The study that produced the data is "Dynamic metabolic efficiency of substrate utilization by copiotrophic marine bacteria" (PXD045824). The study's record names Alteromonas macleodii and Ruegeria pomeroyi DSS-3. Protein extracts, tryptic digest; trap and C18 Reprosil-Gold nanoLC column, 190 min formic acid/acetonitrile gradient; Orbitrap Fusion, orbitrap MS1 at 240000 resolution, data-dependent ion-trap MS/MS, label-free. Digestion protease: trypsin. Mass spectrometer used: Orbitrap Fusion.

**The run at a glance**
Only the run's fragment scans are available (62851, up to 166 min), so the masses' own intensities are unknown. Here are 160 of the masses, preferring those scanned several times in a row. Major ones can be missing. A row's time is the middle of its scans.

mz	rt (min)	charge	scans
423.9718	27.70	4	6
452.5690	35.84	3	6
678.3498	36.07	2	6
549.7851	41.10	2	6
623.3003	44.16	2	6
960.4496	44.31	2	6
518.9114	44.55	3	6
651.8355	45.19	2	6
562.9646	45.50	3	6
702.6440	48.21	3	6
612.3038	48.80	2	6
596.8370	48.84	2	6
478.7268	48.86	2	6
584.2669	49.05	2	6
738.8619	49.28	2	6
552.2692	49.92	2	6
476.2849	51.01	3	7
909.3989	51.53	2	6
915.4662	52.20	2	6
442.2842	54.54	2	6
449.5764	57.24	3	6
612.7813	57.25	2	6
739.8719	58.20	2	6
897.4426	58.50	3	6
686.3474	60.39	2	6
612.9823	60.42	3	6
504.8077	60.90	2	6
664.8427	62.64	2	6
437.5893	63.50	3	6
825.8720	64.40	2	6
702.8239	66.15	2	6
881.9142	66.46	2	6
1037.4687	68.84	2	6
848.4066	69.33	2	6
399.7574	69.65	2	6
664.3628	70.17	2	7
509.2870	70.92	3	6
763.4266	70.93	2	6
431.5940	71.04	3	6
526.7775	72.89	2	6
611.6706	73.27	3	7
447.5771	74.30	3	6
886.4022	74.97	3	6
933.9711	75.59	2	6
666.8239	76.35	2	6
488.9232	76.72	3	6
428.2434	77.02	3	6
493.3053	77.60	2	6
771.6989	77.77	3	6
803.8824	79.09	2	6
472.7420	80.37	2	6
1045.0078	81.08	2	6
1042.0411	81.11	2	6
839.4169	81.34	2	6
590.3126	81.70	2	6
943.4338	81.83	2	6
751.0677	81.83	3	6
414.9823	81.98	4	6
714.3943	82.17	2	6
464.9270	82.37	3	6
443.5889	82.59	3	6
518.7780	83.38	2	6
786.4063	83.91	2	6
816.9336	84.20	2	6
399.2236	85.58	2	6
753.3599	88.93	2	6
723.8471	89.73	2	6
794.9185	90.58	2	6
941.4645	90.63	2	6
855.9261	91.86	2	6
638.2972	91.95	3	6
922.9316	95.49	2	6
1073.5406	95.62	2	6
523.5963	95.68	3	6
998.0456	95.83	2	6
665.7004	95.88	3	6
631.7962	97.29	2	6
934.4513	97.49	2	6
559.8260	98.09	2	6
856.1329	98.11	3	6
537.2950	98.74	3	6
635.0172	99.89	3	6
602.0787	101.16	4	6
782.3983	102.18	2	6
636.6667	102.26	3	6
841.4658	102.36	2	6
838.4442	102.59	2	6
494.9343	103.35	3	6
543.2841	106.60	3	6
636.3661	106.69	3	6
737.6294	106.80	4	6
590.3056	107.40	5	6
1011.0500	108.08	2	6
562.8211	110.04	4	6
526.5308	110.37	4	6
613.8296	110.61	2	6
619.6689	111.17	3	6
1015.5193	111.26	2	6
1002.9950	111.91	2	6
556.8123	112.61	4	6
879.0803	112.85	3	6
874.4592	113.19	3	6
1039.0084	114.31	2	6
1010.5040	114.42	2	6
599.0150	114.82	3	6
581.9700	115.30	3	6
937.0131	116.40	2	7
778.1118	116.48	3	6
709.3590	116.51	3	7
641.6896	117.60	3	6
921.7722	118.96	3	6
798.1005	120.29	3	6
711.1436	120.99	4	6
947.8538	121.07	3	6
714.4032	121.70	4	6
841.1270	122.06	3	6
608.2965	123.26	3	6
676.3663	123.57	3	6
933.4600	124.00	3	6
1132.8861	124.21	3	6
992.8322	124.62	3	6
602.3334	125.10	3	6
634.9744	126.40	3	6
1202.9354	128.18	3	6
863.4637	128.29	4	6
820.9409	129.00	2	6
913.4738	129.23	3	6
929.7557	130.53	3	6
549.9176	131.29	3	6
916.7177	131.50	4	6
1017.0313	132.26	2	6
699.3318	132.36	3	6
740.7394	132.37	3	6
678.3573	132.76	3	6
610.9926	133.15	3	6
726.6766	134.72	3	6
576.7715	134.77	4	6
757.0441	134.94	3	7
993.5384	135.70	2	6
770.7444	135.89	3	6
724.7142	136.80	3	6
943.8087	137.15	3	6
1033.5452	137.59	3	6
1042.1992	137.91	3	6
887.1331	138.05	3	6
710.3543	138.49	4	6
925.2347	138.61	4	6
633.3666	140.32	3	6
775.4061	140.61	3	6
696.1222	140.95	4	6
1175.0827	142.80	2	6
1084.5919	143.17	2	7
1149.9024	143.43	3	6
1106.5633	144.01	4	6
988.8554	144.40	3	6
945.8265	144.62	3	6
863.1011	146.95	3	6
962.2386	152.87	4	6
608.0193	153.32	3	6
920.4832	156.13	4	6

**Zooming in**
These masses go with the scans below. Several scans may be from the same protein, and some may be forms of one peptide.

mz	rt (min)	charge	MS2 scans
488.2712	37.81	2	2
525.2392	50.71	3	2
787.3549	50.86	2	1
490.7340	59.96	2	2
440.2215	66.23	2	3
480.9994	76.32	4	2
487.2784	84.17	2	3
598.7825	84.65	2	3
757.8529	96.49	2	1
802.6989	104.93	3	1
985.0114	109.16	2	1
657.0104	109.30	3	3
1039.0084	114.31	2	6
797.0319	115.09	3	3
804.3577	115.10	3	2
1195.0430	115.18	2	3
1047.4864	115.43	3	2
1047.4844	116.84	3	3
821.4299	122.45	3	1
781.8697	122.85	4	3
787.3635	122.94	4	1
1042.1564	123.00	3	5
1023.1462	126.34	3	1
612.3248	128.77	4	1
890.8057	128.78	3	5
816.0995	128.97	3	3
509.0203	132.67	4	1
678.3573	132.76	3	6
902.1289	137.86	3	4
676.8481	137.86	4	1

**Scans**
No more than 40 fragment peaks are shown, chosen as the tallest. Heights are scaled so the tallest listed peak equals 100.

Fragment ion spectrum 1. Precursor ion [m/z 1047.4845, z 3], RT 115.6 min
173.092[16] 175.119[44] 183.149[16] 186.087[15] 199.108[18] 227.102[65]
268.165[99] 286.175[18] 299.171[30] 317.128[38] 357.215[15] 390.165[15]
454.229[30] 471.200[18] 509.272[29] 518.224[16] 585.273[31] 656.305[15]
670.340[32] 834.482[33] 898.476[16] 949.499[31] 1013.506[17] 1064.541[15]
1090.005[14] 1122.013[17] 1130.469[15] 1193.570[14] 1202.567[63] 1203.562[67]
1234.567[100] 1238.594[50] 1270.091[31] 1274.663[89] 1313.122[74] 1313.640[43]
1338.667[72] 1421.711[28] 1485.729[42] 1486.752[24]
Annotation: [(175.119, "y1 +R"), (898.476, "y7"), (1013.506, "y8 +D"), (1338.667, "y11 +PID"), (1485.729, "y12 +F"), (1234.567, "y21²⁺"), (1270.091, "y22²⁺ +A"), (173.092, "b2 +AT"), (286.175, "b3 +I"), (357.215, "b4 +A"), (834.482, "y7-CH4SO"), (1064.541, "y9-CH4SO"), (1202.567, "y21-CH4SO²⁺"), (268.165, "b3-H2O"), (454.229, "b5-NH3"), (585.273, "b6-NH3"), (656.305, "b7-NH3"), (299.171, "internal-IAN"), (317.128, "internal-ANM"), (390.165, "internal-PEY"), (518.224, "internal-PEYGA"), (670.340, "internal-PIDDKT")]
Candidate peptides:
#1 ATIANMAPEYGATC(+57.02)GFFPIDDKTLAYM(+15.99)R, 0.90
From: Aconitate hydratase (acnA, Q5LR20)

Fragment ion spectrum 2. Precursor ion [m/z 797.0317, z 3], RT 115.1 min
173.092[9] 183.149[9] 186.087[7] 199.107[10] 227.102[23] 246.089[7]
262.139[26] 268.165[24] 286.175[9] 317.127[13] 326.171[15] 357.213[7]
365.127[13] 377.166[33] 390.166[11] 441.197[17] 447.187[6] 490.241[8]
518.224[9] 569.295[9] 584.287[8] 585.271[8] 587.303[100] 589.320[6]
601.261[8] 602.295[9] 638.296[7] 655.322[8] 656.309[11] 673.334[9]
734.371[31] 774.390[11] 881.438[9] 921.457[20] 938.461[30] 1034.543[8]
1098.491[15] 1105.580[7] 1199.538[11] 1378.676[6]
Against scan 1, the neutral mass is about 751.36 Da lighter. The peaks in common include scan 1's b2, b3 and b4. Moved by the same mass: that scan's y11 to 587.303 (y5 here), y12 to 734.371 (y6 here).
Annotation: [(262.139, "y2 +DK"), (377.166, "y3 +D"), (587.303, "y5 +PI"), (734.371, "y6 +F"), (881.438, "y7 +F"), (938.461, "y8 +G"), (1098.491, "y9 +C(+57.02)"), (1199.538, "y10 +T"), (173.092, "b2 +AT"), (286.175, "b3 +I"), (357.213, "b4 +A"), (602.295, "b6 +NM"), (673.334, "b7 +A"), (569.295, "y5-H2O"), (268.165, "b3-H2O"), (584.287, "b6-H2O"), (585.271, "b6-NH3"), (655.322, "b7-H2O"), (656.309, "b7-NH3"), (186.087, "internal-AN"), (199.107, "internal-PE-CO"), (227.102, "internal-PE"), (246.089, "internal-NM"), (317.127, "internal-ANM"), (326.171, "internal-PID"), (365.127, "internal-C(+57.02)GF"), (390.166, "internal-PEY"), (441.197, "internal-PIDD"), (447.187, "internal-PEYG"), (518.224, "internal-PEYGA")]
Candidate peptides:
#1 ATIANMAPEYGATC(+57.02)GFFPIDDK, 0.99
From: Aconitate hydratase (acnA, Q5LR20)

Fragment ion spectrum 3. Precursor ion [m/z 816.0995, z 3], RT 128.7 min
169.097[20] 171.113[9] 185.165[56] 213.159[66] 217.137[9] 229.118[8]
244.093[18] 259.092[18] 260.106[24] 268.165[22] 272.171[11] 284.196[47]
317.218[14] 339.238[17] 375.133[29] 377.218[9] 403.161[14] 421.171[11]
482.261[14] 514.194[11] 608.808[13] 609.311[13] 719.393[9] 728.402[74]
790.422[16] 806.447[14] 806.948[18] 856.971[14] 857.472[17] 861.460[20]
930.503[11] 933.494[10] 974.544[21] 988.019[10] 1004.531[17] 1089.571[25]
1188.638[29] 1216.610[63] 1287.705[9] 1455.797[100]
Annotation: [(317.218, "y3 +GIK"), (719.393, "y6 +MRD"), (790.422, "y7 +A"), (861.460, "y8 +A"), (974.544, "y9 +L"), (1089.571, "y10 +D"), (1188.638, "y11 +V"), (1287.705, "y12 +V"), (1455.797, "y14 +PA"), (728.402, "y14²⁺"), (806.447, "y16²⁺ +GV"), (856.971, "y17²⁺ +T"), (930.503, "y18²⁺ +F"), (988.019, "y19²⁺ +D"), (213.159, "b2 +VL"), (185.165, "a2"), (169.097, "internal-PA"), (229.118, "internal-DL"), (244.093, "internal-QD"), (260.106, "internal-MQ"), (268.165, "internal-VPA"), (375.133, "internal-MQD"), (421.171, "internal-DFTG"), (482.261, "internal-PAVVD"), (806.948, "y16²⁺ iso1"), (857.472, "y17²⁺ iso1")]
Candidate peptides:
#1 VLMQDFTGVPAVVDLAAMRDGIK, 0.99
From: Aconitate hydratase (acnA, Q5LR20)
Probably co-isolated: IGLMPDAGGTWFLPR (2+, m/z 815.93): b2 171.113, y2 272.171, b3 284.196, y8 933.494, y9 1004.531, y11 1216.610

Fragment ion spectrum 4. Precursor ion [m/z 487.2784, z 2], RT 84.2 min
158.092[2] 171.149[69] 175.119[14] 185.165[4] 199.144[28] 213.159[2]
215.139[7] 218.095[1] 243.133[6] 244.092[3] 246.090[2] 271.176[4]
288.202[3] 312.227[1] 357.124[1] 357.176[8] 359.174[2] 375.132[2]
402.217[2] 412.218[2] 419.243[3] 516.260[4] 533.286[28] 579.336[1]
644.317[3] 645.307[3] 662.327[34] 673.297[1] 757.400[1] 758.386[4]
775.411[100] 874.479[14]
Annotation: [(175.119, "y1 +R"), (288.202, "y2 +L"), (419.243, "y3 +M"), (533.286, "y4 +N"), (662.327, "y5 +E"), (775.411, "y6 +L"), (874.479, "y7 +V"), (199.144, "b2 +VV"), (312.227, "b3 +L"), (158.092, "y1-NH3"), (271.176, "y2-NH3"), (402.217, "y3-NH3"), (516.260, "y4-NH3"), (644.317, "y5-H2O"), (645.307, "y5-NH3"), (757.400, "y6-H2O"), (758.386, "y6-NH3"), (171.149, "a2"), (185.165, "internal-VL-CO"), (213.159, "internal-VL"), (215.139, "internal-LE-CO"), (218.095, "internal-NM-CO"), (243.133, "internal-LE"), (244.092, "internal-EN"), (246.090, "internal-NM"), (357.124, "internal-ENM-H2O"), (357.176, "internal-LEN"), (359.174, "internal-NML"), (375.132, "internal-ENM")]
Candidate peptides:
#1 VVLENMLR, 0.99
From: Aconitate hydratase (acnA, Q5LR20)

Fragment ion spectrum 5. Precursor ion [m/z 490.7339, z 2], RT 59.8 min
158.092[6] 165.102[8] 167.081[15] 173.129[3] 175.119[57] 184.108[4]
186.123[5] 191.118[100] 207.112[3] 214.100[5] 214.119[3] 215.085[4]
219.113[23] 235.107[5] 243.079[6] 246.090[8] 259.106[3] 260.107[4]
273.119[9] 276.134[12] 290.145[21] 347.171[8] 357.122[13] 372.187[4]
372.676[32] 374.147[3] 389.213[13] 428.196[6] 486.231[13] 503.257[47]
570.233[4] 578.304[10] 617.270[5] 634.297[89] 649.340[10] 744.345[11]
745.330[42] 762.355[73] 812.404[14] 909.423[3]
Annotation: [(175.119, "y1 +R"), (290.145, "y2 +D"), (389.213, "y3 +V"), (503.257, "y4 +N"), (634.297, "y5 +M"), (762.355, "y6 +Q"), (909.423, "y7 +F"), (219.113, "b2 +AF"), (347.171, "b3 +Q"), (158.092, "y1-NH3"), (273.119, "y2-NH3"), (372.187, "y3-NH3"), (486.231, "y4-NH3"), (617.270, "y5-NH3"), (744.345, "y6-H2O"), (745.330, "y6-NH3"), (372.676, "y6-H2O²⁺"), (191.118, "a2"), (186.123, "internal-NV-CO"), (214.119, "internal-NV"), (246.090, "internal-MN"), (260.107, "internal-QM"), (276.134, "internal-FQ"), (374.147, "internal-QMN")]
Candidate peptides:
#1 AFQMNVDR, 0.99
From: Aconitate hydratase (acnA, Q5LR20)

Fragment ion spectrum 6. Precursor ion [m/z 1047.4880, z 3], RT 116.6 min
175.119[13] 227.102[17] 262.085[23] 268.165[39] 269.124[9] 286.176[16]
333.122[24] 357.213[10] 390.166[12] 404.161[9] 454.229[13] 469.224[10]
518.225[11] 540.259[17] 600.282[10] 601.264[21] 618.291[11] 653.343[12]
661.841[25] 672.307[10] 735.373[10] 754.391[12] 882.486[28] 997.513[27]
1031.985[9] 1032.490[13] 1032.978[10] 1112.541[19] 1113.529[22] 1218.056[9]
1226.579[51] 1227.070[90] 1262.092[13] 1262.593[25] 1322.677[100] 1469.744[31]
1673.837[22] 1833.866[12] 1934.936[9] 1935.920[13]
Same precursor as scan 1. A modification may sit on another residue here, which would move the fragments between the two sites. The peaks in common include that scan's b3, b4 and y1.
Annotation: [(175.119, "y1 +R"), (469.224, "y3 +YM"), (540.259, "y4 +A"), (653.343, "y5 +L"), (754.391, "y6 +T"), (882.486, "y7 +K"), (997.513, "y8 +D"), (1112.541, "y9 +D"), (1322.677, "y11 +PI"), (661.841, "y11²⁺"), (1469.744, "y12 +F"), (735.373, "y12²⁺"), (1673.837, "y14 +GF"), (1833.866, "y15 +C(+57.02)"), (1031.985, "y18²⁺ +GAT"), (1113.529, "y19²⁺ +Y"), (1226.579, "y21²⁺ +PE"), (1262.092, "y22²⁺ +A"), (286.176, "b3 +ATI"), (357.213, "b4 +A"), (618.291, "b6 +NM(+15.99)"), (1218.056, "y21-NH3²⁺"), (268.165, "b3-H2O"), (454.229, "b5-NH3"), (600.282, "b6-H2O"), (601.264, "b6-NH3"), (672.307, "b7-NH3"), (227.102, "internal-PE"), (262.085, "internal-NM(+15.99)"), (333.122, "internal-ANM(+15.99)"), (390.166, "internal-PEY"), (404.161, "internal-ANM(+15.99)A"), (518.225, "internal-PEYGA"), (1032.490, "y18²⁺ iso1"), (1227.070, "y21²⁺ iso1"), (1262.593, "y22²⁺ iso1")]
Candidate peptides:
#1 ATIANM(+15.99)APEYGATC(+57.02)GFFPIDDKTLAYMR, 0.99
From: Aconitate hydratase (acnA, Q5LR20)

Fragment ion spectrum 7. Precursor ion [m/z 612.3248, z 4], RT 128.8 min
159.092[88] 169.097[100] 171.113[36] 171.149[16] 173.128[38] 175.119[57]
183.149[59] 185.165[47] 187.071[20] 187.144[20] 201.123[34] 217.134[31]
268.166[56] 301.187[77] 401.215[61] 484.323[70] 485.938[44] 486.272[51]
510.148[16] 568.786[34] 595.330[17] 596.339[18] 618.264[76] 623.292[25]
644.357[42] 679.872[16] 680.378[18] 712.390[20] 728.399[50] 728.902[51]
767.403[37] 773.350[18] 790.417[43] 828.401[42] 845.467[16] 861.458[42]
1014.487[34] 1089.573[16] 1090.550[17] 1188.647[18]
The same neutral mass as scan 3, in a different charge state and at about the same time. The peaks in common include that scan's y7, y8, y10, y11 and y14²⁺.
Annotation: [(790.417, "y7"), (861.458, "y8 +A"), (1089.573, "y10 +DL"), (1188.647, "y11 +V"), (644.357, "y12²⁺ +V"), (679.872, "y13²⁺ +A"), (728.399, "y14²⁺ +P"), (485.938, "y14³⁺"), (185.165, "a2"), (268.166, "internal-VPA"), (486.272, "y14³⁺ iso1"), (680.378, "y13²⁺ iso1"), (728.902, "y14²⁺ iso1")]
Candidate peptides:
#1 VLMQDFTGVPAVVDLAAMRDGIK, 0.90
From: Aconitate hydratase (acnA, Q5LR20)

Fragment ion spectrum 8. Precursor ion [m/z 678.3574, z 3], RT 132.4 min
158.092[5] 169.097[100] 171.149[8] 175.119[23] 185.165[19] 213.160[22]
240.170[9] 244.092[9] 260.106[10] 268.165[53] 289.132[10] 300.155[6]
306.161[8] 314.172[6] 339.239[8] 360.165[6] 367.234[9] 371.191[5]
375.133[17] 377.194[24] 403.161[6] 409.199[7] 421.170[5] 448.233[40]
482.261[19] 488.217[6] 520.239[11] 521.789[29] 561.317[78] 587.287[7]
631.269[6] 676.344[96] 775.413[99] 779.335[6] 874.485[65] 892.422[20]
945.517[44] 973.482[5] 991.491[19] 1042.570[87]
Relative to scan 7, the neutral mass is about 413.22 Da lighter. Moved by the same mass, divided by the ion's charge: scan 7's y7 to 377.194 (y3 here), y8 to 448.233 (y4 here), y10 to 676.344 (y6 here), y11 to 775.413 (y7 here), y14²⁺ to 521.789 (y10²⁺ here).
Annotation: [(175.119, "y1 +R"), (306.161, "y2 +M"), (377.194, "y3 +A"), (448.233, "y4 +A"), (561.317, "y5 +L"), (676.344, "y6 +D"), (775.413, "y7 +V"), (874.485, "y8 +V"), (945.517, "y9 +A"), (1042.570, "y10 +P"), (521.789, "y10²⁺"), (213.160, "b2 +VL"), (587.287, "b5 +MQD"), (892.422, "b8 +FTG"), (991.491, "b9 +V"), (158.092, "y1-NH3"), (289.132, "y2-NH3"), (973.482, "b9-H2O"), (185.165, "a2"), (169.097, "internal-PA"), (244.092, "internal-QD"), (260.106, "internal-MQ"), (268.165, "internal-VPA"), (300.155, "internal-DLA"), (314.172, "internal-VVD"), (367.234, "internal-VPAV"), (371.191, "internal-DLAA"), (375.133, "internal-MQD"), (421.170, "internal-DFTG"), (482.261, "internal-PAVVD"), (488.217, "internal-LMQD")]
Candidate peptides:
#1 VLMQDFTGVPAVVDLAAMR, 0.99
From: Aconitate hydratase (acnA, Q5LR20)

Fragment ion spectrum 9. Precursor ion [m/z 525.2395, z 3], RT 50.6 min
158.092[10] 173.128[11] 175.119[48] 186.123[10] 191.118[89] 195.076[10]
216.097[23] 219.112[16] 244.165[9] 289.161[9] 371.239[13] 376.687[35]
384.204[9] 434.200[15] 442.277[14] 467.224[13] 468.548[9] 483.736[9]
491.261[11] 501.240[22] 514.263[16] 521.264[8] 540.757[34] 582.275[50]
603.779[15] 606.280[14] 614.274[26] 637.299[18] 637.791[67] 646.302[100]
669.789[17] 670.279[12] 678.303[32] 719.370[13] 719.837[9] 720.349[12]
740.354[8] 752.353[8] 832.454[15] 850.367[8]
Annotation: [(175.119, "y1 +R"), (467.224, "y3 +YE"), (376.687, "y5²⁺ +RE"), (434.200, "y6²⁺ +D"), (483.736, "y7²⁺ +V"), (540.757, "y8²⁺ +N"), (614.274, "y9²⁺ +M(+15.99)"), (678.303, "y10²⁺ +Q"), (219.112, "b2 +AF"), (158.092, "y1-NH3"), (850.367, "y6-NH3"), (582.275, "y9-CH4SO²⁺"), (646.302, "y10-CH4SO²⁺"), (669.789, "y10-NH3²⁺"), (191.118, "a2")]
Candidate peptides:
#1 AFQM(+15.99)NVDREYER, 0.99
From: Aconitate hydratase (acnA, Q5LR20)

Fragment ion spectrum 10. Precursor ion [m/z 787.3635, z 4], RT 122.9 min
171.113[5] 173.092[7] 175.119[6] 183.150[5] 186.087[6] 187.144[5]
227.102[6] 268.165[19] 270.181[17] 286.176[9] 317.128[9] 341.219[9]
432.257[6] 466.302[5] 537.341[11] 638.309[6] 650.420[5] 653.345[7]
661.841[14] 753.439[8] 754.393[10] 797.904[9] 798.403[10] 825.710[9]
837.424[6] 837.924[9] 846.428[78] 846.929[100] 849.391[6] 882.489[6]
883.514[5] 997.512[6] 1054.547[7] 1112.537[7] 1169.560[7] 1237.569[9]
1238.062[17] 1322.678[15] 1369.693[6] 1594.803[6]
Annotation: [(175.119, "y1 +R"), (653.345, "y5"), (754.393, "y6 +T"), (882.489, "y7 +K"), (997.512, "y8 +D"), (1112.537, "y9 +D"), (1322.678, "y11 +PI"), (661.841, "y11²⁺"), (837.424, "y14²⁺ +GFF"), (1237.569, "y21²⁺"), (173.092, "b2 +AT"), (286.176, "b3 +I"), (268.165, "b3-H2O"), (317.128, "internal-ANM"), (837.924, "y14²⁺ iso1"), (1238.062, "y21²⁺ iso1")]
Candidate peptides:
#1 ATIANMAPEYGATC(+57.02)GFFPIDDKTLAYMR and a sodium ion in place of a proton (+21.982 Da), position not fixed by the fragments, 0.40
#2 something unlisted, 0.60
From: Aconitate hydratase (acnA, Q5LR20), if the peptide is right

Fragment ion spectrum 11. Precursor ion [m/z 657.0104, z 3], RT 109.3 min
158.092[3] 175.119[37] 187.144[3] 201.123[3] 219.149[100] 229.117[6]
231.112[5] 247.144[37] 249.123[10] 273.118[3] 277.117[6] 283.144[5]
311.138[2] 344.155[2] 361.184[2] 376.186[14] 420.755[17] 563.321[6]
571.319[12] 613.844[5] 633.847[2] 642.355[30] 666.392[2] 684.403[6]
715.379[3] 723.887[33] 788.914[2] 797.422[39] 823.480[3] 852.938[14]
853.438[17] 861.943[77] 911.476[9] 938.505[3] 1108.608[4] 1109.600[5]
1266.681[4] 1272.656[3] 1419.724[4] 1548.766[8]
Annotation: [(175.119, "y1 +R"), (361.184, "y3 +AD"), (571.319, "y5 +PL"), (684.403, "y6 +L"), (420.755, "y7²⁺ +R"), (563.321, "y10²⁺ +GLD"), (613.844, "y11²⁺ +T"), (642.355, "y12²⁺ +G"), (723.887, "y13²⁺ +Y"), (797.422, "y14²⁺ +F"), (861.943, "y15²⁺ +E"), (911.476, "y16²⁺ +V"), (247.144, "b2 +FV"), (376.186, "b3 +E"), (158.092, "y1-NH3"), (273.118, "y2-NH3"), (344.155, "y3-NH3"), (666.392, "y6-H2O"), (823.480, "y7-NH3"), (938.505, "y8-NH3"), (1108.608, "y10-NH3"), (1266.681, "y12-NH3"), (633.847, "y12-NH3²⁺"), (715.379, "y13-NH3²⁺"), (788.914, "y14-NH3²⁺"), (852.938, "y15-H2O²⁺"), (219.149, "a2"), (201.123, "internal-VE-CO"), (229.117, "internal-VE"), (249.123, "internal-EF-CO"), (277.117, "internal-EF"), (283.144, "internal-FY-CO"), (311.138, "internal-FY"), (853.438, "y15-H2O²⁺ iso1")]
Candidate peptides:
#1 FVEFYGTGLDRLPLADR, 0.99
From: Aconitate hydratase (acnA, Q5LR20)

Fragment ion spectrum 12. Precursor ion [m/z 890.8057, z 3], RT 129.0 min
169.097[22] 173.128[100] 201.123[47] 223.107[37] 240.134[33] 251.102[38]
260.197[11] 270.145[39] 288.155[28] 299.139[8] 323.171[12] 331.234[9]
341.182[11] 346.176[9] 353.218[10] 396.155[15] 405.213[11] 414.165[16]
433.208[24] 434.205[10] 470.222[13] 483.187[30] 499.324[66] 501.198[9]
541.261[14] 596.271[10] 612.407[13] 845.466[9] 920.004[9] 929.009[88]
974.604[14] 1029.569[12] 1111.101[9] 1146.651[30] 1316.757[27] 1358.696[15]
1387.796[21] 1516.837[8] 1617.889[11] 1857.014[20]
Annotation: [(260.197, "y2 +LK"), (331.234, "y3 +A"), (499.324, "y5 +PA"), (612.407, "y6 +L"), (974.604, "y9 +FSK"), (1146.651, "y11 +GD"), (1316.757, "y13 +GL"), (1387.796, "y14 +A"), (1516.837, "y15 +E"), (1617.889, "y16 +T"), (1857.014, "y19 +PAA"), (929.009, "y19²⁺"), (201.123, "b2 +SI"), (288.155, "b3 +S"), (920.004, "y19-H2O²⁺"), (270.145, "b3-H2O"), (433.208, "b4-H2O"), (596.271, "b5-H2O"), (173.128, "a2"), (169.097, "internal-PA"), (223.107, "internal-SY-CO"), (240.134, "internal-PAA"), (251.102, "internal-SY"), (341.182, "internal-PAAT"), (353.218, "internal-IPAA"), (396.155, "internal-SYY-H2O"), (414.165, "internal-SYY"), (470.222, "internal-PAATE"), (501.198, "internal-SYYS"), (541.261, "internal-PAATEA")]
Candidate peptides:
#1 SISYYSIPAATEAGLGDFSKLPAALK, 0.99
From: Aconitate hydratase (acnA, Q5LR20)

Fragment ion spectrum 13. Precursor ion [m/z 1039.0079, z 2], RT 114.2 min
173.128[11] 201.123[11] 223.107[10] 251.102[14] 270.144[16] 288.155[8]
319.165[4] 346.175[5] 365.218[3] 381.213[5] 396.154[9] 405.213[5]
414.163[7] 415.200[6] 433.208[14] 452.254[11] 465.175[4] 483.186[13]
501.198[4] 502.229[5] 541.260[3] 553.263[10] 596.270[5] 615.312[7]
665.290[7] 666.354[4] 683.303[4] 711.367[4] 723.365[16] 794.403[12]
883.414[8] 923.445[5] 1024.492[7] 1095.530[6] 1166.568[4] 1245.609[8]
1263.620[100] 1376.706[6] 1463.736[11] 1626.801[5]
Compared with scan 12, this peptide measures about 593.39 Da lighter. Recurring here: that scan's b2 and b3. Shifted by that mass: scan 12's y9 to 381.213 (y3 here), y11 to 553.263 (y5 here), y13 to 723.365 (y7 here), y14 to 794.403 (y8 here), y15 to 923.445 (y9 here).
Annotation: [(381.213, "y3 +FSK"), (553.263, "y5 +GD"), (723.365, "y7 +GL"), (794.403, "y8 +A"), (923.445, "y9 +E"), (1024.492, "y10 +T"), (1095.530, "y11 +A"), (1166.568, "y12 +A"), (1263.620, "y13 +P"), (1376.706, "y14 +I"), (1463.736, "y15 +S"), (1626.801, "y16 +Y"), (201.123, "b2 +SI"), (288.155, "b3 +S"), (1245.609, "y13-H2O"), (270.144, "b3-H2O"), (433.208, "b4-H2O"), (596.270, "b5-H2O"), (683.303, "b6-H2O"), (173.128, "a2"), (223.107, "internal-SY-CO"), (251.102, "internal-SY"), (396.154, "internal-SYY-H2O"), (414.163, "internal-SYY"), (501.198, "internal-SYYS"), (541.260, "internal-PAATEA")]
Candidate peptides:
#1 SISYYSIPAATEAGLGDFSK, 0.99
From: Aconitate hydratase (acnA, Q5LR20)

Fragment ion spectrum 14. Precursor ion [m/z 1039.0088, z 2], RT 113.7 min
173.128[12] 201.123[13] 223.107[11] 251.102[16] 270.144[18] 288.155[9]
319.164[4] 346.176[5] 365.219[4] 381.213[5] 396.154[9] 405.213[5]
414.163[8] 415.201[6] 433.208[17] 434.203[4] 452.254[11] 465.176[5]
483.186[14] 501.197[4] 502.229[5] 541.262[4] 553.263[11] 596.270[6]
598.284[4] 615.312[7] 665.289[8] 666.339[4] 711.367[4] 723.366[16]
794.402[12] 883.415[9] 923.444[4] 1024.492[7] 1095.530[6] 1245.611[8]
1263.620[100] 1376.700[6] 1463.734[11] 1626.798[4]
Same precursor as scan 13. Recurring here: scan 13's y8, y9, y10, y11, y13, y14, y15 and y16.
Annotation: [(381.213, "y3 +FSK"), (553.263, "y5 +GD"), (666.339, "y6 +L"), (723.366, "y7 +G"), (794.402, "y8 +A"), (923.444, "y9 +E"), (1024.492, "y10 +T"), (1095.530, "y11 +A"), (1263.620, "y13 +PA"), (1376.700, "y14 +I"), (1463.734, "y15 +S"), (1626.798, "y16 +Y"), (201.123, "b2 +SI"), (288.155, "b3 +S"), (1245.611, "y13-H2O"), (270.144, "b3-H2O"), (433.208, "b4-H2O"), (596.270, "b5-H2O"), (173.128, "a2"), (223.107, "internal-SY-CO"), (251.102, "internal-SY"), (396.154, "internal-SYY-H2O"), (414.163, "internal-SYY"), (501.197, "internal-SYYS"), (541.262, "internal-PAATEA")]
Candidate peptides:
#1 SISYYSIPAATEAGLGDFSK, 0.99
From: Aconitate hydratase (acnA, Q5LR20)

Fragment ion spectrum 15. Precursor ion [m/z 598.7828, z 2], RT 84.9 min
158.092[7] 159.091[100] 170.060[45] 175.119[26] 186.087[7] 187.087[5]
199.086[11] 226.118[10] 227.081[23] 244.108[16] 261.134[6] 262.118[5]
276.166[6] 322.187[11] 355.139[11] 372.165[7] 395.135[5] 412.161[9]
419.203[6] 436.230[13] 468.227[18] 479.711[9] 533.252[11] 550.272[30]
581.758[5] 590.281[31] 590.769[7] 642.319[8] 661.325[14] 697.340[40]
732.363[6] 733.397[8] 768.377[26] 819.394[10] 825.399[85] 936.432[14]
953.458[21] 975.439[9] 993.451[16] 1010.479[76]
Annotation: [(175.119, "y1 +R"), (322.187, "y2 +F"), (436.230, "y3 +N"), (550.272, "y4 +N"), (697.340, "y5 +F"), (768.377, "y6 +A"), (825.399, "y7 +G"), (953.458, "y8 +Q"), (1010.479, "y9 +G"), (244.108, "b2 +WG"), (372.165, "b3 +Q"), (158.092, "y1-NH3"), (419.203, "y3-NH3"), (936.432, "y8-NH3"), (993.451, "y9-NH3"), (355.139, "b3-NH3"), (412.161, "b4-NH3"), (186.087, "internal-GQ"), (262.118, "internal-FN"), (159.091, "imm W")]
Candidate peptides:
#1 WGQGAFNNFR, 0.99
From: Aconitate hydratase (acnA, Q5LR20)

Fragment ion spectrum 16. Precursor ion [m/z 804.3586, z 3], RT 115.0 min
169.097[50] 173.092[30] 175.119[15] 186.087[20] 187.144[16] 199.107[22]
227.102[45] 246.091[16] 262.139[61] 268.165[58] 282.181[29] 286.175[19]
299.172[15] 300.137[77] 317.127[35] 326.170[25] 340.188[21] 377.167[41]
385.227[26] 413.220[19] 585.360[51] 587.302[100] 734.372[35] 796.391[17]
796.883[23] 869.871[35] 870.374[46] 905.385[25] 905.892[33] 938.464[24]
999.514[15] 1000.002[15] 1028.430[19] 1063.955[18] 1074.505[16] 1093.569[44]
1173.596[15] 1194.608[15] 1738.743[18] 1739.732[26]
Annotation: [(262.139, "y2 +DK"), (377.167, "y3 +D"), (587.302, "y5 +PI"), (734.372, "y6 +F"), (938.464, "y8 +GF"), (1738.743, "y15"), (869.871, "y15²⁺"), (905.385, "y16²⁺ +A"), (173.092, "b2 +AT"), (286.175, "b3 +I"), (268.165, "b3-H2O"), (299.172, "internal-IAN"), (300.137, "internal-MAP"), (317.127, "internal-ANM"), (326.170, "internal-PID"), (870.374, "y15²⁺ iso1"), (905.892, "y16²⁺ iso1"), (1739.732, "y15 iso1")]
Candidate peptides:
#1 ATIANMAPEYGATC(+57.02)GFFPIDDK, carrying a sodium ion in place of a proton (+21.982 Da) at an undetermined site, 0.40
#2 something unlisted, 0.60
From: Aconitate hydratase (acnA, Q5LR20), if the peptide is right

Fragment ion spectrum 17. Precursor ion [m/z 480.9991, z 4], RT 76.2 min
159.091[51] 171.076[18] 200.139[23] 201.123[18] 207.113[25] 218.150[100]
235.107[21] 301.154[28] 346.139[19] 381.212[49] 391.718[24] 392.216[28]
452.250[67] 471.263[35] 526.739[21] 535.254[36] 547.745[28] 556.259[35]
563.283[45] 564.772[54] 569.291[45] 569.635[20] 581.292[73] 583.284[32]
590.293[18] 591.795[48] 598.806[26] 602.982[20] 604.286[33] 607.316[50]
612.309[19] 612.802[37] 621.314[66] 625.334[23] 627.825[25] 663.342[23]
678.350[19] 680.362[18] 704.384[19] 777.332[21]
Annotation: [(218.150, "y2 +AK"), (381.212, "y3 +Y"), (452.250, "y4 +A"), (581.292, "y5 +E"), (680.362, "y6 +V"), (602.982, "y16³⁺"), (564.772, "b10²⁺"), (621.314, "b11²⁺ +L"), (200.139, "y2-H2O"), (201.123, "y2-NH3"), (563.283, "y5-H2O"), (556.259, "b10-NH3²⁺"), (612.309, "b11-H2O²⁺"), (612.802, "b11-NH3²⁺"), (207.113, "internal-AY-CO"), (235.107, "internal-AY")]
Candidate peptides:
#1 NTGRDEDRIALVEAYAK, 0.99
From: Aconitate hydratase (acnA, Q5LR20)

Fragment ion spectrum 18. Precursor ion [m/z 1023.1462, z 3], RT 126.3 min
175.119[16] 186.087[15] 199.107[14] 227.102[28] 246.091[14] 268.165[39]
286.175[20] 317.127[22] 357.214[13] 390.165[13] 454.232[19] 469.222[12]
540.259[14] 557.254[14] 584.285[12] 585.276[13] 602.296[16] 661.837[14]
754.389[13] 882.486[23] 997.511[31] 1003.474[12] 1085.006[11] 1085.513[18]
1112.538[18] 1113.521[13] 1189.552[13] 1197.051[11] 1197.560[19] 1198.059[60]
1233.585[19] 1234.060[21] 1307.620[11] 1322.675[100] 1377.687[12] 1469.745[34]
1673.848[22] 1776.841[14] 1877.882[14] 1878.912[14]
Relative to scan 1, this peptide measures about 73.01 Da lighter. Shared peaks include that scan's b3, b4 and y1. Shifted by that mass, divided by the ion's charge: that scan's y21²⁺ to 1198.059, y22²⁺ to 1233.585.
Annotation: [(175.119, "y1 +R"), (469.222, "y3 +YM"), (540.259, "y4 +A"), (754.389, "y6 +TL"), (882.486, "y7 +K"), (997.511, "y8 +D"), (1112.538, "y9 +D"), (1322.675, "y11 +PI"), (661.837, "y11²⁺"), (1469.745, "y12 +F"), (1673.848, "y14 +GF"), (1776.841, "y15 +C"), (1877.882, "y16 +T"), (1003.474, "y18²⁺ +GA"), (1085.006, "y19²⁺ +Y"), (1198.059, "y21²⁺ +PE"), (1233.585, "y22²⁺ +A"), (286.175, "b3 +ATI"), (357.214, "b4 +A"), (602.296, "b6 +NM"), (1189.552, "y21-NH3²⁺"), (268.165, "b3-H2O"), (454.232, "b5-NH3"), (584.285, "b6-H2O"), (186.087, "internal-AN"), (199.107, "internal-PE-CO"), (227.102, "internal-PE"), (246.091, "internal-NM"), (317.127, "internal-ANM"), (390.165, "internal-PEY"), (1085.513, "y19²⁺ iso1")]
Candidate peptides:
#1 ATIANMAPEYGATCGFFPIDDKTLAYMR, 0.99
From: Aconitate hydratase (acnA, Q5LR20)

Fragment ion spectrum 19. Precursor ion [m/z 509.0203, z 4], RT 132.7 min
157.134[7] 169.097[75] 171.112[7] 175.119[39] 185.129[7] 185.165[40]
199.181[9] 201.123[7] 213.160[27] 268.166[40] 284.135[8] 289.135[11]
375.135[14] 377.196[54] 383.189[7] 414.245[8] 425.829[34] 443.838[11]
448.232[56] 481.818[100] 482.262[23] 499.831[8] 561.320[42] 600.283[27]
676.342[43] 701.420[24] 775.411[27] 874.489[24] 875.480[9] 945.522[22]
Same neutral mass as scan 8, in a different charge state and at about the same time. The peaks in common include that scan's y1, y3, y4, y5, y6, y7, y8 and y9.
Annotation: [(175.119, "y1 +R"), (377.196, "y3 +AM"), (448.232, "y4 +A"), (561.320, "y5 +L"), (676.342, "y6 +D"), (775.411, "y7 +V"), (874.489, "y8 +V"), (945.522, "y9 +A"), (213.160, "b2 +VL"), (289.135, "y2-NH3"), (185.165, "a2"), (157.134, "internal-LA-CO"), (169.097, "internal-PA"), (171.112, "internal-AV"), (185.129, "internal-LA"), (268.166, "internal-VPA"), (375.135, "internal-MQD"), (482.262, "internal-PAVVD")]
Candidate peptides:
#1 VLMQDFTGVPAVVDLAAMR, 0.99
From: Aconitate hydratase (acnA, Q5LR20)

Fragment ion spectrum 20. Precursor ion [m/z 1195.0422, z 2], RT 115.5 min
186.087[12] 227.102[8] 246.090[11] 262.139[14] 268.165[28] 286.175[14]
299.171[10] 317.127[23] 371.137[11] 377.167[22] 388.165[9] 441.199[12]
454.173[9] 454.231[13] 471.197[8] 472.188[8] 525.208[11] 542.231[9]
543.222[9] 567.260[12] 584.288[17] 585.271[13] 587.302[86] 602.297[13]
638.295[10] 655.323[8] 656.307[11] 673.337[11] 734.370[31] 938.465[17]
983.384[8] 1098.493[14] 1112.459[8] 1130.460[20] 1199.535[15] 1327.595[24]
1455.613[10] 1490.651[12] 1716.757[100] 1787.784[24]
Same neutral mass as scan 2, in a different charge state and at about the same time. The peaks in common include scan 2's b7, y2, y3, y5, y6, y8, y9 and y10.
Annotation: [(262.139, "y2 +DK"), (377.167, "y3 +D"), (587.302, "y5 +PI"), (734.370, "y6 +F"), (938.465, "y8 +GF"), (1098.493, "y9 +C(+57.02)"), (1199.535, "y10 +T"), (1327.595, "y12 +GA"), (1490.651, "y13 +Y"), (1716.757, "y15 +PE"), (1787.784, "y16 +A"), (286.175, "b3 +ATI"), (602.297, "b6 +ANM"), (673.337, "b7 +A"), (268.165, "b3-H2O"), (454.231, "b5-NH3"), (584.288, "b6-H2O"), (585.271, "b6-NH3"), (655.323, "b7-H2O"), (656.307, "b7-NH3"), (186.087, "internal-AN"), (227.102, "internal-PE"), (246.090, "internal-NM"), (299.171, "internal-IAN"), (317.127, "internal-ANM"), (388.165, "internal-ANMA"), (441.199, "internal-PIDD")]
Candidate peptides:
#1 ATIANMAPEYGATC(+57.02)GFFPIDDK, 0.99
From: Aconitate hydratase (acnA, Q5LR20)

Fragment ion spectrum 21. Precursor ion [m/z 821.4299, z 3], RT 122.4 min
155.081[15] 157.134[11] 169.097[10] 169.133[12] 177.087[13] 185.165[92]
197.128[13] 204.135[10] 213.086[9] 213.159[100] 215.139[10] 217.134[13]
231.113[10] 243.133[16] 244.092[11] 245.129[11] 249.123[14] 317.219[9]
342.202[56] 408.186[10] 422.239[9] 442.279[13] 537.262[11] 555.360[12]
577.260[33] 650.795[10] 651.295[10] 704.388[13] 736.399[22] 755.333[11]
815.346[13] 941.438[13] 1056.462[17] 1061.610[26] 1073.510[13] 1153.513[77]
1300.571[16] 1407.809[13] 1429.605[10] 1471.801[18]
Against scan 3, this peptide measures about 15.99 Da heavier. Recurring here: scan 3's b2 and y3. Shifted by that mass, divided by the ion's charge: that scan's y14 to 1471.801, y14²⁺ to 736.399.
Annotation: [(317.219, "y3 +GIK"), (1471.801, "y14"), (736.399, "y14²⁺"), (213.159, "b2 +VL"), (185.165, "a2")]
Candidate peptides:
#1 VLMQDFTGVPAVVDLAAM(+15.99)RDGIK, 0.60
#2 something unlisted, 0.40
From: Aconitate hydratase (acnA, Q5LR20), if the peptide is right

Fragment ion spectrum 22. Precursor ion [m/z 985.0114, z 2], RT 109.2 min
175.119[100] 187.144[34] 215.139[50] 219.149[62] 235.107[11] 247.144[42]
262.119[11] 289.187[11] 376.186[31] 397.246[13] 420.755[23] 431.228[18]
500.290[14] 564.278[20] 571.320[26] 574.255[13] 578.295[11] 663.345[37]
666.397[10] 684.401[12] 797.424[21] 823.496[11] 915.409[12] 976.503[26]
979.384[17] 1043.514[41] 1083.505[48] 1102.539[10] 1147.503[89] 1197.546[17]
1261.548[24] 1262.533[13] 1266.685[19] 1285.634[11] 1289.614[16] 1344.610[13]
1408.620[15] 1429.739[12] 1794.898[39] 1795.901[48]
Same neutral mass as scan 11, in a different charge state and at about the same time. Recurring here: scan 11's b2, b3, y1, y5, y6 and y14²⁺.
Annotation: [(175.119, "y1 +R"), (571.320, "y5"), (684.401, "y6 +L"), (797.424, "y14²⁺"), (247.144, "b2 +FV"), (376.186, "b3 +E"), (1285.634, "b11"), (1794.898, "b16"), (666.397, "y6-H2O"), (1266.685, "y12-NH3"), (1429.739, "y13-NH3"), (219.149, "a2"), (976.503, "prec-NH3²⁺"), (1795.901, "b16 iso1")]
Candidate peptides:
#1 FVEFYGTGLDRLPLADR, 0.90
From: Aconitate hydratase (acnA, Q5LR20)
Probably co-isolated: TLISFFNPAGNEDGM(+15.99)AAAK (2+, m/z 985.47): b2 215.139, y3 289.187, y6 564.278, y12 1147.503, y13 1261.548, y14 1408.620

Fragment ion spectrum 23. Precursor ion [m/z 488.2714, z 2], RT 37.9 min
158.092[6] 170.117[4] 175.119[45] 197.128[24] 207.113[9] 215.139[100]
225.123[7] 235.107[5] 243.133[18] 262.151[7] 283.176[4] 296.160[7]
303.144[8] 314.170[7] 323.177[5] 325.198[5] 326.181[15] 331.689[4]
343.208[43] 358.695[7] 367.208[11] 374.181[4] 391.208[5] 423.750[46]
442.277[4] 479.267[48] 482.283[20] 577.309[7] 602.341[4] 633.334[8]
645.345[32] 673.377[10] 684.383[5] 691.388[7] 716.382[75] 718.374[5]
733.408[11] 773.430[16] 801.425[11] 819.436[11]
Annotation: [(175.119, "y1 +R"), (343.208, "y3 +PA"), (331.689, "y5²⁺ +YR"), (733.408, "y6 +A"), (367.208, "y6²⁺"), (423.750, "y7²⁺ +I"), (243.133, "b2 +EI"), (314.170, "b3 +A"), (633.334, "b5 +YR"), (801.425, "b7 +PA"), (158.092, "y1-NH3"), (325.198, "y3-H2O"), (326.181, "y3-NH3"), (482.283, "y4-NH3"), (645.345, "y5-NH3"), (323.177, "y5-NH3²⁺"), (716.382, "y6-NH3"), (358.695, "y6-NH3²⁺"), (225.123, "b2-H2O"), (296.160, "b3-H2O"), (215.139, "a2"), (773.430, "a7"), (479.267, "prec-H2O²⁺"), (207.113, "internal-AY-CO"), (235.107, "internal-AY"), (391.208, "internal-AYR")]
Candidate peptides:
#1 EIAYRPAR, 0.99
From: Aconitate hydratase (acnA, Q5LR20)

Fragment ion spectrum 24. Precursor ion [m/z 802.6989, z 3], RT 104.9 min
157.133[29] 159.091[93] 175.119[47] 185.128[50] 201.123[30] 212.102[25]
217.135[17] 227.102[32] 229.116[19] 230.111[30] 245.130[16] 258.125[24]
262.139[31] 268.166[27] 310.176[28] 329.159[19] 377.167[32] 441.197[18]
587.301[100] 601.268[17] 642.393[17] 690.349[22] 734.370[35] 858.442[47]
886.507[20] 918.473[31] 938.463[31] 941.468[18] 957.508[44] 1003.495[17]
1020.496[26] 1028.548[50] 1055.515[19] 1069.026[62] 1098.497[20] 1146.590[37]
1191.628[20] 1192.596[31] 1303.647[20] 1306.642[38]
Annotation: [(262.139, "y2 +DK"), (377.167, "y3 +D"), (587.301, "y5 +PI"), (734.370, "y6 +F"), (938.463, "y8 +GF"), (1098.497, "y9 +C(+57.02)"), (268.166, "b3-H2O"), (601.268, "b6-NH3"), (441.197, "internal-PIDD")]
Candidate peptides:
#1 ATIANM(+15.99)APEYGATC(+57.02)GFFPIDDK as its M+1 isotope, 0.90
From: Aconitate hydratase (acnA, Q5LR20)

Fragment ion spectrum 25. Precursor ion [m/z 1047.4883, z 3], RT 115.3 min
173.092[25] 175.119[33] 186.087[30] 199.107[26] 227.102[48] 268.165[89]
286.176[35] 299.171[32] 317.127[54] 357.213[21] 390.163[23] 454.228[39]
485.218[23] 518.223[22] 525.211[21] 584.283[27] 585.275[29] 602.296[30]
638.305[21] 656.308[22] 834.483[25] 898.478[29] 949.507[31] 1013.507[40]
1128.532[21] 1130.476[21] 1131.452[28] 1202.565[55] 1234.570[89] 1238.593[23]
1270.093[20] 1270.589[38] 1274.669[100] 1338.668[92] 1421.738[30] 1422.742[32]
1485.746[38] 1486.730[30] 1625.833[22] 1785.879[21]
The same precursor as scan 6. A modification may sit on another residue here, which would move the fragments between the two sites. Shared peaks include that scan's b3, b4 and y1.
Annotation: [(175.119, "y1 +R"), (485.218, "y3 +YM(+15.99)"), (898.478, "y7"), (1013.507, "y8 +D"), (1128.532, "y9 +D"), (1338.668, "y11 +PI"), (1485.746, "y12 +F"), (1234.570, "y21²⁺"), (1270.093, "y22²⁺ +A"), (173.092, "b2 +AT"), (286.176, "b3 +I"), (357.213, "b4 +A"), (602.296, "b6 +NM"), (834.483, "y7-CH4SO"), (949.507, "y8-CH4SO"), (1274.669, "y11-CH4SO"), (1421.738, "y12-CH4SO"), (1625.833, "y14-CH4SO"), (1202.565, "y21-CH4SO²⁺"), (268.165, "b3-H2O"), (454.228, "b5-NH3"), (584.283, "b6-H2O"), (585.275, "b6-NH3"), (656.308, "b7-NH3"), (186.087, "internal-AN"), (199.107, "internal-PE-CO"), (227.102, "internal-PE"), (299.171, "internal-IAN"), (317.127, "internal-ANM"), (390.163, "internal-PEY"), (518.223, "internal-PEYGA"), (1270.589, "y22²⁺ iso1"), (1422.742, "y12-CH4SO iso1")]
Candidate peptides:
#1 ATIANMAPEYGATC(+57.02)GFFPIDDKTLAYM(+15.99)R, 0.90
From: Aconitate hydratase (acnA, Q5LR20)

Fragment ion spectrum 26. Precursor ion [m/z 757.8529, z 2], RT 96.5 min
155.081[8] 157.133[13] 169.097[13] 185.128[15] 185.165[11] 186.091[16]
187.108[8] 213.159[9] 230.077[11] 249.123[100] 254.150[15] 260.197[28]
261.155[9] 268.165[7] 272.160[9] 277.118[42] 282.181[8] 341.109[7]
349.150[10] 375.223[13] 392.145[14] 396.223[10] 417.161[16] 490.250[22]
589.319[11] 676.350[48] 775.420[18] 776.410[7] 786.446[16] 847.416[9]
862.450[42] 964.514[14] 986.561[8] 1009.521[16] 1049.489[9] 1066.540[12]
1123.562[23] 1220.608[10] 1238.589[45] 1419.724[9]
Annotation: [(260.197, "y2 +IK"), (375.223, "y3 +D"), (490.250, "y4 +D"), (589.319, "y5 +V"), (676.350, "y6 +S"), (775.420, "y7 +V"), (862.450, "y8 +S"), (1009.521, "y9 +F"), (1066.540, "y10 +G"), (1123.562, "y11 +G"), (1238.589, "y12 +D"), (277.118, "b2 +FE"), (392.145, "b3 +D"), (249.123, "a2"), (169.097, "internal-SV-H2O"), (187.108, "internal-SV"), (230.077, "internal-DGG"), (349.150, "internal-GGFS"), (417.161, "internal-SVDD")]
Candidate peptides:
#1 FEDGGFSVSVDDIK, 0.99
From: Aconitate hydratase (acnA, Q5LR20)

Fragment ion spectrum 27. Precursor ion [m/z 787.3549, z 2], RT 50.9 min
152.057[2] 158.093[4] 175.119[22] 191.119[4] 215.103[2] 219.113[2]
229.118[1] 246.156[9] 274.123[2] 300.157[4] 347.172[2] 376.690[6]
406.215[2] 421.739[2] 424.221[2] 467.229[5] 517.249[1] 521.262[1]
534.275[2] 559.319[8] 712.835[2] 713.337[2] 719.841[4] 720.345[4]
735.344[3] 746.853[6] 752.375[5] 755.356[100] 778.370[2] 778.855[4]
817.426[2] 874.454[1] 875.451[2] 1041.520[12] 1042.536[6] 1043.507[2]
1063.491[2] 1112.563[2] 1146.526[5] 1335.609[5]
Same neutral mass as scan 9, in a different charge state and at about the same time. Recurring here: that scan's b2, y1 and y3.
Annotation: [(175.119, "y1 +R"), (467.229, "y3 +YE"), (752.375, "y5 +RE"), (219.113, "b2 +AF"), (347.172, "b3 +Q"), (158.093, "y1-NH3"), (735.344, "y5-NH3"), (1063.491, "y8-NH3"), (191.119, "a2"), (755.356, "prec-CH4SO²⁺"), (778.855, "prec-NH3²⁺")]
Candidate peptides:
#1 AFQM(+15.99)NVDREYER, 0.90
From: Aconitate hydratase (acnA, Q5LR20)

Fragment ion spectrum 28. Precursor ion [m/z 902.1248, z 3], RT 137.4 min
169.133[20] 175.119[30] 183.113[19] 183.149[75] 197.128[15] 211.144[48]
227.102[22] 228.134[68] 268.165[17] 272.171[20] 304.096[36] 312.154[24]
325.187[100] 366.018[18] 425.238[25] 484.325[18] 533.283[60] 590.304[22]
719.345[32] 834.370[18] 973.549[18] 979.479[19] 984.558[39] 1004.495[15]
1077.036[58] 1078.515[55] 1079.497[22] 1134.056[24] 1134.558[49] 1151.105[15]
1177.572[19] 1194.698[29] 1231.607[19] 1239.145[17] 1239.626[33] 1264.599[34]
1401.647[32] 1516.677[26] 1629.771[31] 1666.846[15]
Annotation: [(175.119, "y1 +R"), (272.171, "y2 +P"), (590.304, "y5 +FGN"), (719.345, "y6 +E"), (834.370, "y7 +D"), (1177.572, "y10 +VMI"), (1264.599, "y11 +S"), (1401.647, "y12 +H"), (1516.677, "y13 +D"), (1629.771, "y14 +I"), (1077.036, "y19²⁺"), (1134.056, "y20²⁺ +N"), (228.134, "b2 +IN"), (325.187, "b3 +P"), (169.133, "internal-PV-CO"), (183.149, "internal-PL-CO"), (197.128, "internal-PV"), (211.144, "internal-PL"), (312.154, "internal-PVD"), (425.238, "internal-PVDL"), (1134.558, "y20²⁺ iso1")]
Candidate peptides:
#1 INPLNPVDLVIDHSVMIDEFGNPR, 0.90
From: Aconitate hydratase (acnA, Q5LR20)

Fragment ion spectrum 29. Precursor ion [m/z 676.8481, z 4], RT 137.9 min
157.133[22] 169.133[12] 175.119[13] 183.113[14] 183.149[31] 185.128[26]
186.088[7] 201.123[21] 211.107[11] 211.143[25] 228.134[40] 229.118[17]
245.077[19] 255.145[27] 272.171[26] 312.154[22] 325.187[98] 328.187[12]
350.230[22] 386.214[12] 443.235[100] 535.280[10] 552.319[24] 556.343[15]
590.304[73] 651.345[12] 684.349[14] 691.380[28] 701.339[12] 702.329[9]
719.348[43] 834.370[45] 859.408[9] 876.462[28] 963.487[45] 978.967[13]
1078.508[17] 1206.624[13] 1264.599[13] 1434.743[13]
Same neutral mass as scan 28, in a different charge state and at about the same time. Shared peaks include that scan's b2, b3, y1, y2, y5, y6, y7 and y11.
Annotation: [(175.119, "y1 +R"), (272.171, "y2 +P"), (386.214, "y3 +N"), (443.235, "y4 +G"), (590.304, "y5 +F"), (719.348, "y6 +E"), (834.370, "y7 +D"), (1264.599, "y11"), (701.339, "y12²⁺ +H"), (228.134, "b2 +IN"), (325.187, "b3 +P"), (552.319, "b5 +LN"), (255.145, "y2-NH3"), (211.107, "b2-NH3"), (183.149, "internal-PL-CO"), (201.123, "internal-DL-CO"), (211.143, "internal-PL"), (229.118, "internal-DL"), (245.077, "internal-DE"), (312.154, "internal-PVD"), (328.187, "internal-VDL")]
Candidate peptides:
#1 INPLNPVDLVIDHSVMIDEFGNPR, 0.99
From: Aconitate hydratase (acnA, Q5LR20)

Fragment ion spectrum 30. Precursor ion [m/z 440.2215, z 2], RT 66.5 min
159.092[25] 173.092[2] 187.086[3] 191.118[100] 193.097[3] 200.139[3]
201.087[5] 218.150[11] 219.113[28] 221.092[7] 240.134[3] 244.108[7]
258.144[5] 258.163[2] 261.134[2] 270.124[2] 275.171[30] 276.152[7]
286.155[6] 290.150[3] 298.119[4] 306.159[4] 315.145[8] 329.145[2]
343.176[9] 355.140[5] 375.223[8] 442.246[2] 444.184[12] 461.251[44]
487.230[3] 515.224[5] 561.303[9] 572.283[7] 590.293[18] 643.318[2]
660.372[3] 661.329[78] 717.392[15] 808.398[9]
Annotation: [(218.150, "y2 +AK"), (275.171, "y3 +G"), (461.251, "y4 +W"), (590.293, "y5 +E"), (661.329, "y6 +A"), (808.398, "y7 +F"), (219.113, "b2 +AF"), (290.150, "b3 +A"), (200.139, "y2-H2O"), (258.144, "y3-NH3"), (572.283, "y5-H2O"), (643.318, "y6-H2O"), (191.118, "a2"), (173.092, "internal-AE-CO"), (201.087, "internal-AE"), (244.108, "internal-WG"), (315.145, "internal-WGA"), (444.184, "internal-AEWG"), (159.092, "imm W")]
Candidate peptides:
#1 AFAEWGAK, 0.99
From: Aconitate hydratase (acnA, Q5LR20)
Probably co-isolated: YGVWVEK (2+, m/z 440.73): b2 221.092, y3 375.223, y4 561.303, y5 660.372, y6 717.392

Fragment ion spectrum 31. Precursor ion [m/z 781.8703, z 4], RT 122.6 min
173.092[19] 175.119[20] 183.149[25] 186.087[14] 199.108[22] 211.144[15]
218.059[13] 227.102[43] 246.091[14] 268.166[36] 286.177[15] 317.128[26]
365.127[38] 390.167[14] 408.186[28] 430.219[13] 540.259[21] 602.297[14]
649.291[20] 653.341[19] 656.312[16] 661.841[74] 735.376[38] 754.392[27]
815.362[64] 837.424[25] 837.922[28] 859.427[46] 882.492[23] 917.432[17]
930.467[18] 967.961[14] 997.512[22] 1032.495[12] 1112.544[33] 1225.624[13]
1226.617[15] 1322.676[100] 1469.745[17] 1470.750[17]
Compared with scan 18, this peptide measures about 57.04 Da heavier. Recurring here: that scan's y4, y6, y7, y8, y9, y11, y11²⁺ and y12.
Annotation: [(175.119, "y1 +R"), (540.259, "y4 +AYM"), (653.341, "y5 +L"), (754.392, "y6 +T"), (882.492, "y7 +K"), (997.512, "y8 +D"), (1112.544, "y9 +D"), (1225.624, "y10 +I"), (1322.676, "y11 +P"), (661.841, "y11²⁺"), (1469.745, "y12 +F"), (735.376, "y12²⁺"), (837.424, "y14²⁺ +GF"), (917.432, "y15²⁺ +C(+57.02)"), (967.961, "y16²⁺ +T"), (173.092, "b2 +AT"), (286.177, "b3 +I"), (602.297, "b6 +ANM"), (268.166, "b3-H2O"), (656.312, "b7-NH3"), (183.149, "internal-PI-CO"), (186.087, "internal-AN"), (199.108, "internal-PE-CO"), (211.144, "internal-PI"), (218.059, "internal-C(+57.02)G"), (227.102, "internal-PE"), (246.091, "internal-NM"), (317.128, "internal-ANM"), (365.127, "internal-C(+57.02)GF"), (390.167, "internal-PEY"), (837.922, "y14²⁺ iso1"), (1226.617, "y10 iso1"), (1470.750, "y12 iso1")]
Candidate peptides:
#1 ATIANMAPEYGATC(+57.02)GFFPIDDKTLAYMR, 0.99
From: Aconitate hydratase (acnA, Q5LR20)

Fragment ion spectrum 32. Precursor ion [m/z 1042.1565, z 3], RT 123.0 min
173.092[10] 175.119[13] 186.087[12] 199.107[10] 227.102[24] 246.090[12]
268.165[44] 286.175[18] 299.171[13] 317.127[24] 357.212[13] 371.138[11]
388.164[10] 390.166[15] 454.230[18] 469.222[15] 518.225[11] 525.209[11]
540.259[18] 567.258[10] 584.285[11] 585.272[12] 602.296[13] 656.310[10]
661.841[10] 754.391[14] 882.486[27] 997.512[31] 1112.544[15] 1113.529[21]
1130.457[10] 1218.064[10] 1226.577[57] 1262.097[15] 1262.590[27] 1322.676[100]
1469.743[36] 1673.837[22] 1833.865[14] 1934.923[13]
Same neutral mass as scan 31, at another charge and at about the same time. Recurring here: scan 31's y4, y6, y7, y8, y9, y11, y11²⁺ and y12.
Annotation: [(175.119, "y1 +R"), (469.222, "y3 +YM"), (540.259, "y4 +A"), (754.391, "y6 +TL"), (882.486, "y7 +K"), (997.512, "y8 +D"), (1112.544, "y9 +D"), (1322.676, "y11 +PI"), (661.841, "y11²⁺"), (1469.743, "y12 +F"), (1673.837, "y14 +GF"), (1833.865, "y15 +C(+57.02)"), (1934.923, "y16 +T"), (1113.529, "y19²⁺ +YGA"), (1226.577, "y21²⁺ +PE"), (1262.097, "y22²⁺ +A"), (173.092, "b2 +AT"), (286.175, "b3 +I"), (357.212, "b4 +A"), (602.296, "b6 +NM"), (1218.064, "y21-NH3²⁺"), (268.165, "b3-H2O"), (454.230, "b5-NH3"), (584.285, "b6-H2O"), (585.272, "b6-NH3"), (656.310, "b7-NH3"), (186.087, "internal-AN"), (199.107, "internal-PE-CO"), (227.102, "internal-PE"), (246.090, "internal-NM"), (299.171, "internal-IAN"), (317.127, "internal-ANM"), (388.164, "internal-ANMA"), (390.166, "internal-PEY"), (518.225, "internal-PEYGA"), (1262.590, "y22²⁺ iso1")]
Candidate peptides:
#1 ATIANMAPEYGATC(+57.02)GFFPIDDKTLAYMR, 0.99
From: Aconitate hydratase (acnA, Q5LR20)

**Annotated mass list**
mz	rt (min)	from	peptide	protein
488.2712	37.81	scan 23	EIAYRPAR	acnA
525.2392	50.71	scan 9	AFQM(+15.99)NVDREYER	acnA
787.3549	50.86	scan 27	AFQM(+15.99)NVDREYER	acnA
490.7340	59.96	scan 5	AFQMNVDR	acnA
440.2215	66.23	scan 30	AFAEWGAK	acnA
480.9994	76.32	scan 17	NTGRDEDRIALVEAYAK	acnA
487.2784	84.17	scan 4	VVLENMLR	acnA
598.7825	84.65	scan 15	WGQGAFNNFR	acnA
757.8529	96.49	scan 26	FEDGGFSVSVDDIK	acnA
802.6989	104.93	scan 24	ATIANM(+15.99)APEYGATC(+57.02)GFFPIDDK as its M+1 isotope	acnA
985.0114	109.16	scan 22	FVEFYGTGLDRLPLADR	acnA
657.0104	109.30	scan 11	FVEFYGTGLDRLPLADR	acnA
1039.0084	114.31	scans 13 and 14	SISYYSIPAATEAGLGDFSK	acnA
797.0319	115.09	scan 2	ATIANMAPEYGATC(+57.02)GFFPIDDK	acnA
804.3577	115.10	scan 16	ATIANMAPEYGATC(+57.02)GFFPIDDK with a sodium ion in place of a proton (+21.982 Da) (unlocalised) (only a guess)	acnA, if the peptide is right
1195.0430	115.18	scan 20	ATIANMAPEYGATC(+57.02)GFFPIDDK	acnA
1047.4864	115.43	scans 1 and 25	ATIANMAPEYGATC(+57.02)GFFPIDDKTLAYM(+15.99)R	acnA
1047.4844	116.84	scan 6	ATIANM(+15.99)APEYGATC(+57.02)GFFPIDDKTLAYMR	acnA
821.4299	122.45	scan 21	VLMQDFTGVPAVVDLAAM(+15.99)RDGIK (uncertain)	acnA, if the peptide is right
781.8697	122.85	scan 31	ATIANMAPEYGATC(+57.02)GFFPIDDKTLAYMR	acnA
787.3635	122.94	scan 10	ATIANMAPEYGATC(+57.02)GFFPIDDKTLAYMR with a sodium ion in place of a proton (+21.982 Da) (unlocalised) (only a guess)	acnA, if the peptide is right
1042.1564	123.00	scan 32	ATIANMAPEYGATC(+57.02)GFFPIDDKTLAYMR	acnA
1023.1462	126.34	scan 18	ATIANMAPEYGATCGFFPIDDKTLAYMR	acnA
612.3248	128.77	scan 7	VLMQDFTGVPAVVDLAAMRDGIK	acnA
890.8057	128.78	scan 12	SISYYSIPAATEAGLGDFSKLPAALK	acnA
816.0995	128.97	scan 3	VLMQDFTGVPAVVDLAAMRDGIK	acnA
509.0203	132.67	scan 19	VLMQDFTGVPAVVDLAAMR	acnA
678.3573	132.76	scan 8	VLMQDFTGVPAVVDLAAMR	acnA
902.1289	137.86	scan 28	INPLNPVDLVIDHSVMIDEFGNPR	acnA
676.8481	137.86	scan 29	INPLNPVDLVIDHSVMIDEFGNPR	acnA

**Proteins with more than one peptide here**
- Scans 1, 2, 3, 4, 5, 6, 7, 8, 9, 11, 12, 13, 14, 15, 17, 18, 19, 20, 22, 23, 24, 25, 26, 27, 28, 29, 30, 31 and 32: 16 peptides of Aconitate hydratase (acnA, Q5LR20). These scans cover residues 22-77, 84-114, 123-158, 168-177 and 291-352 of its 896 residues. Scans 10, 16 and 21 may belong here too.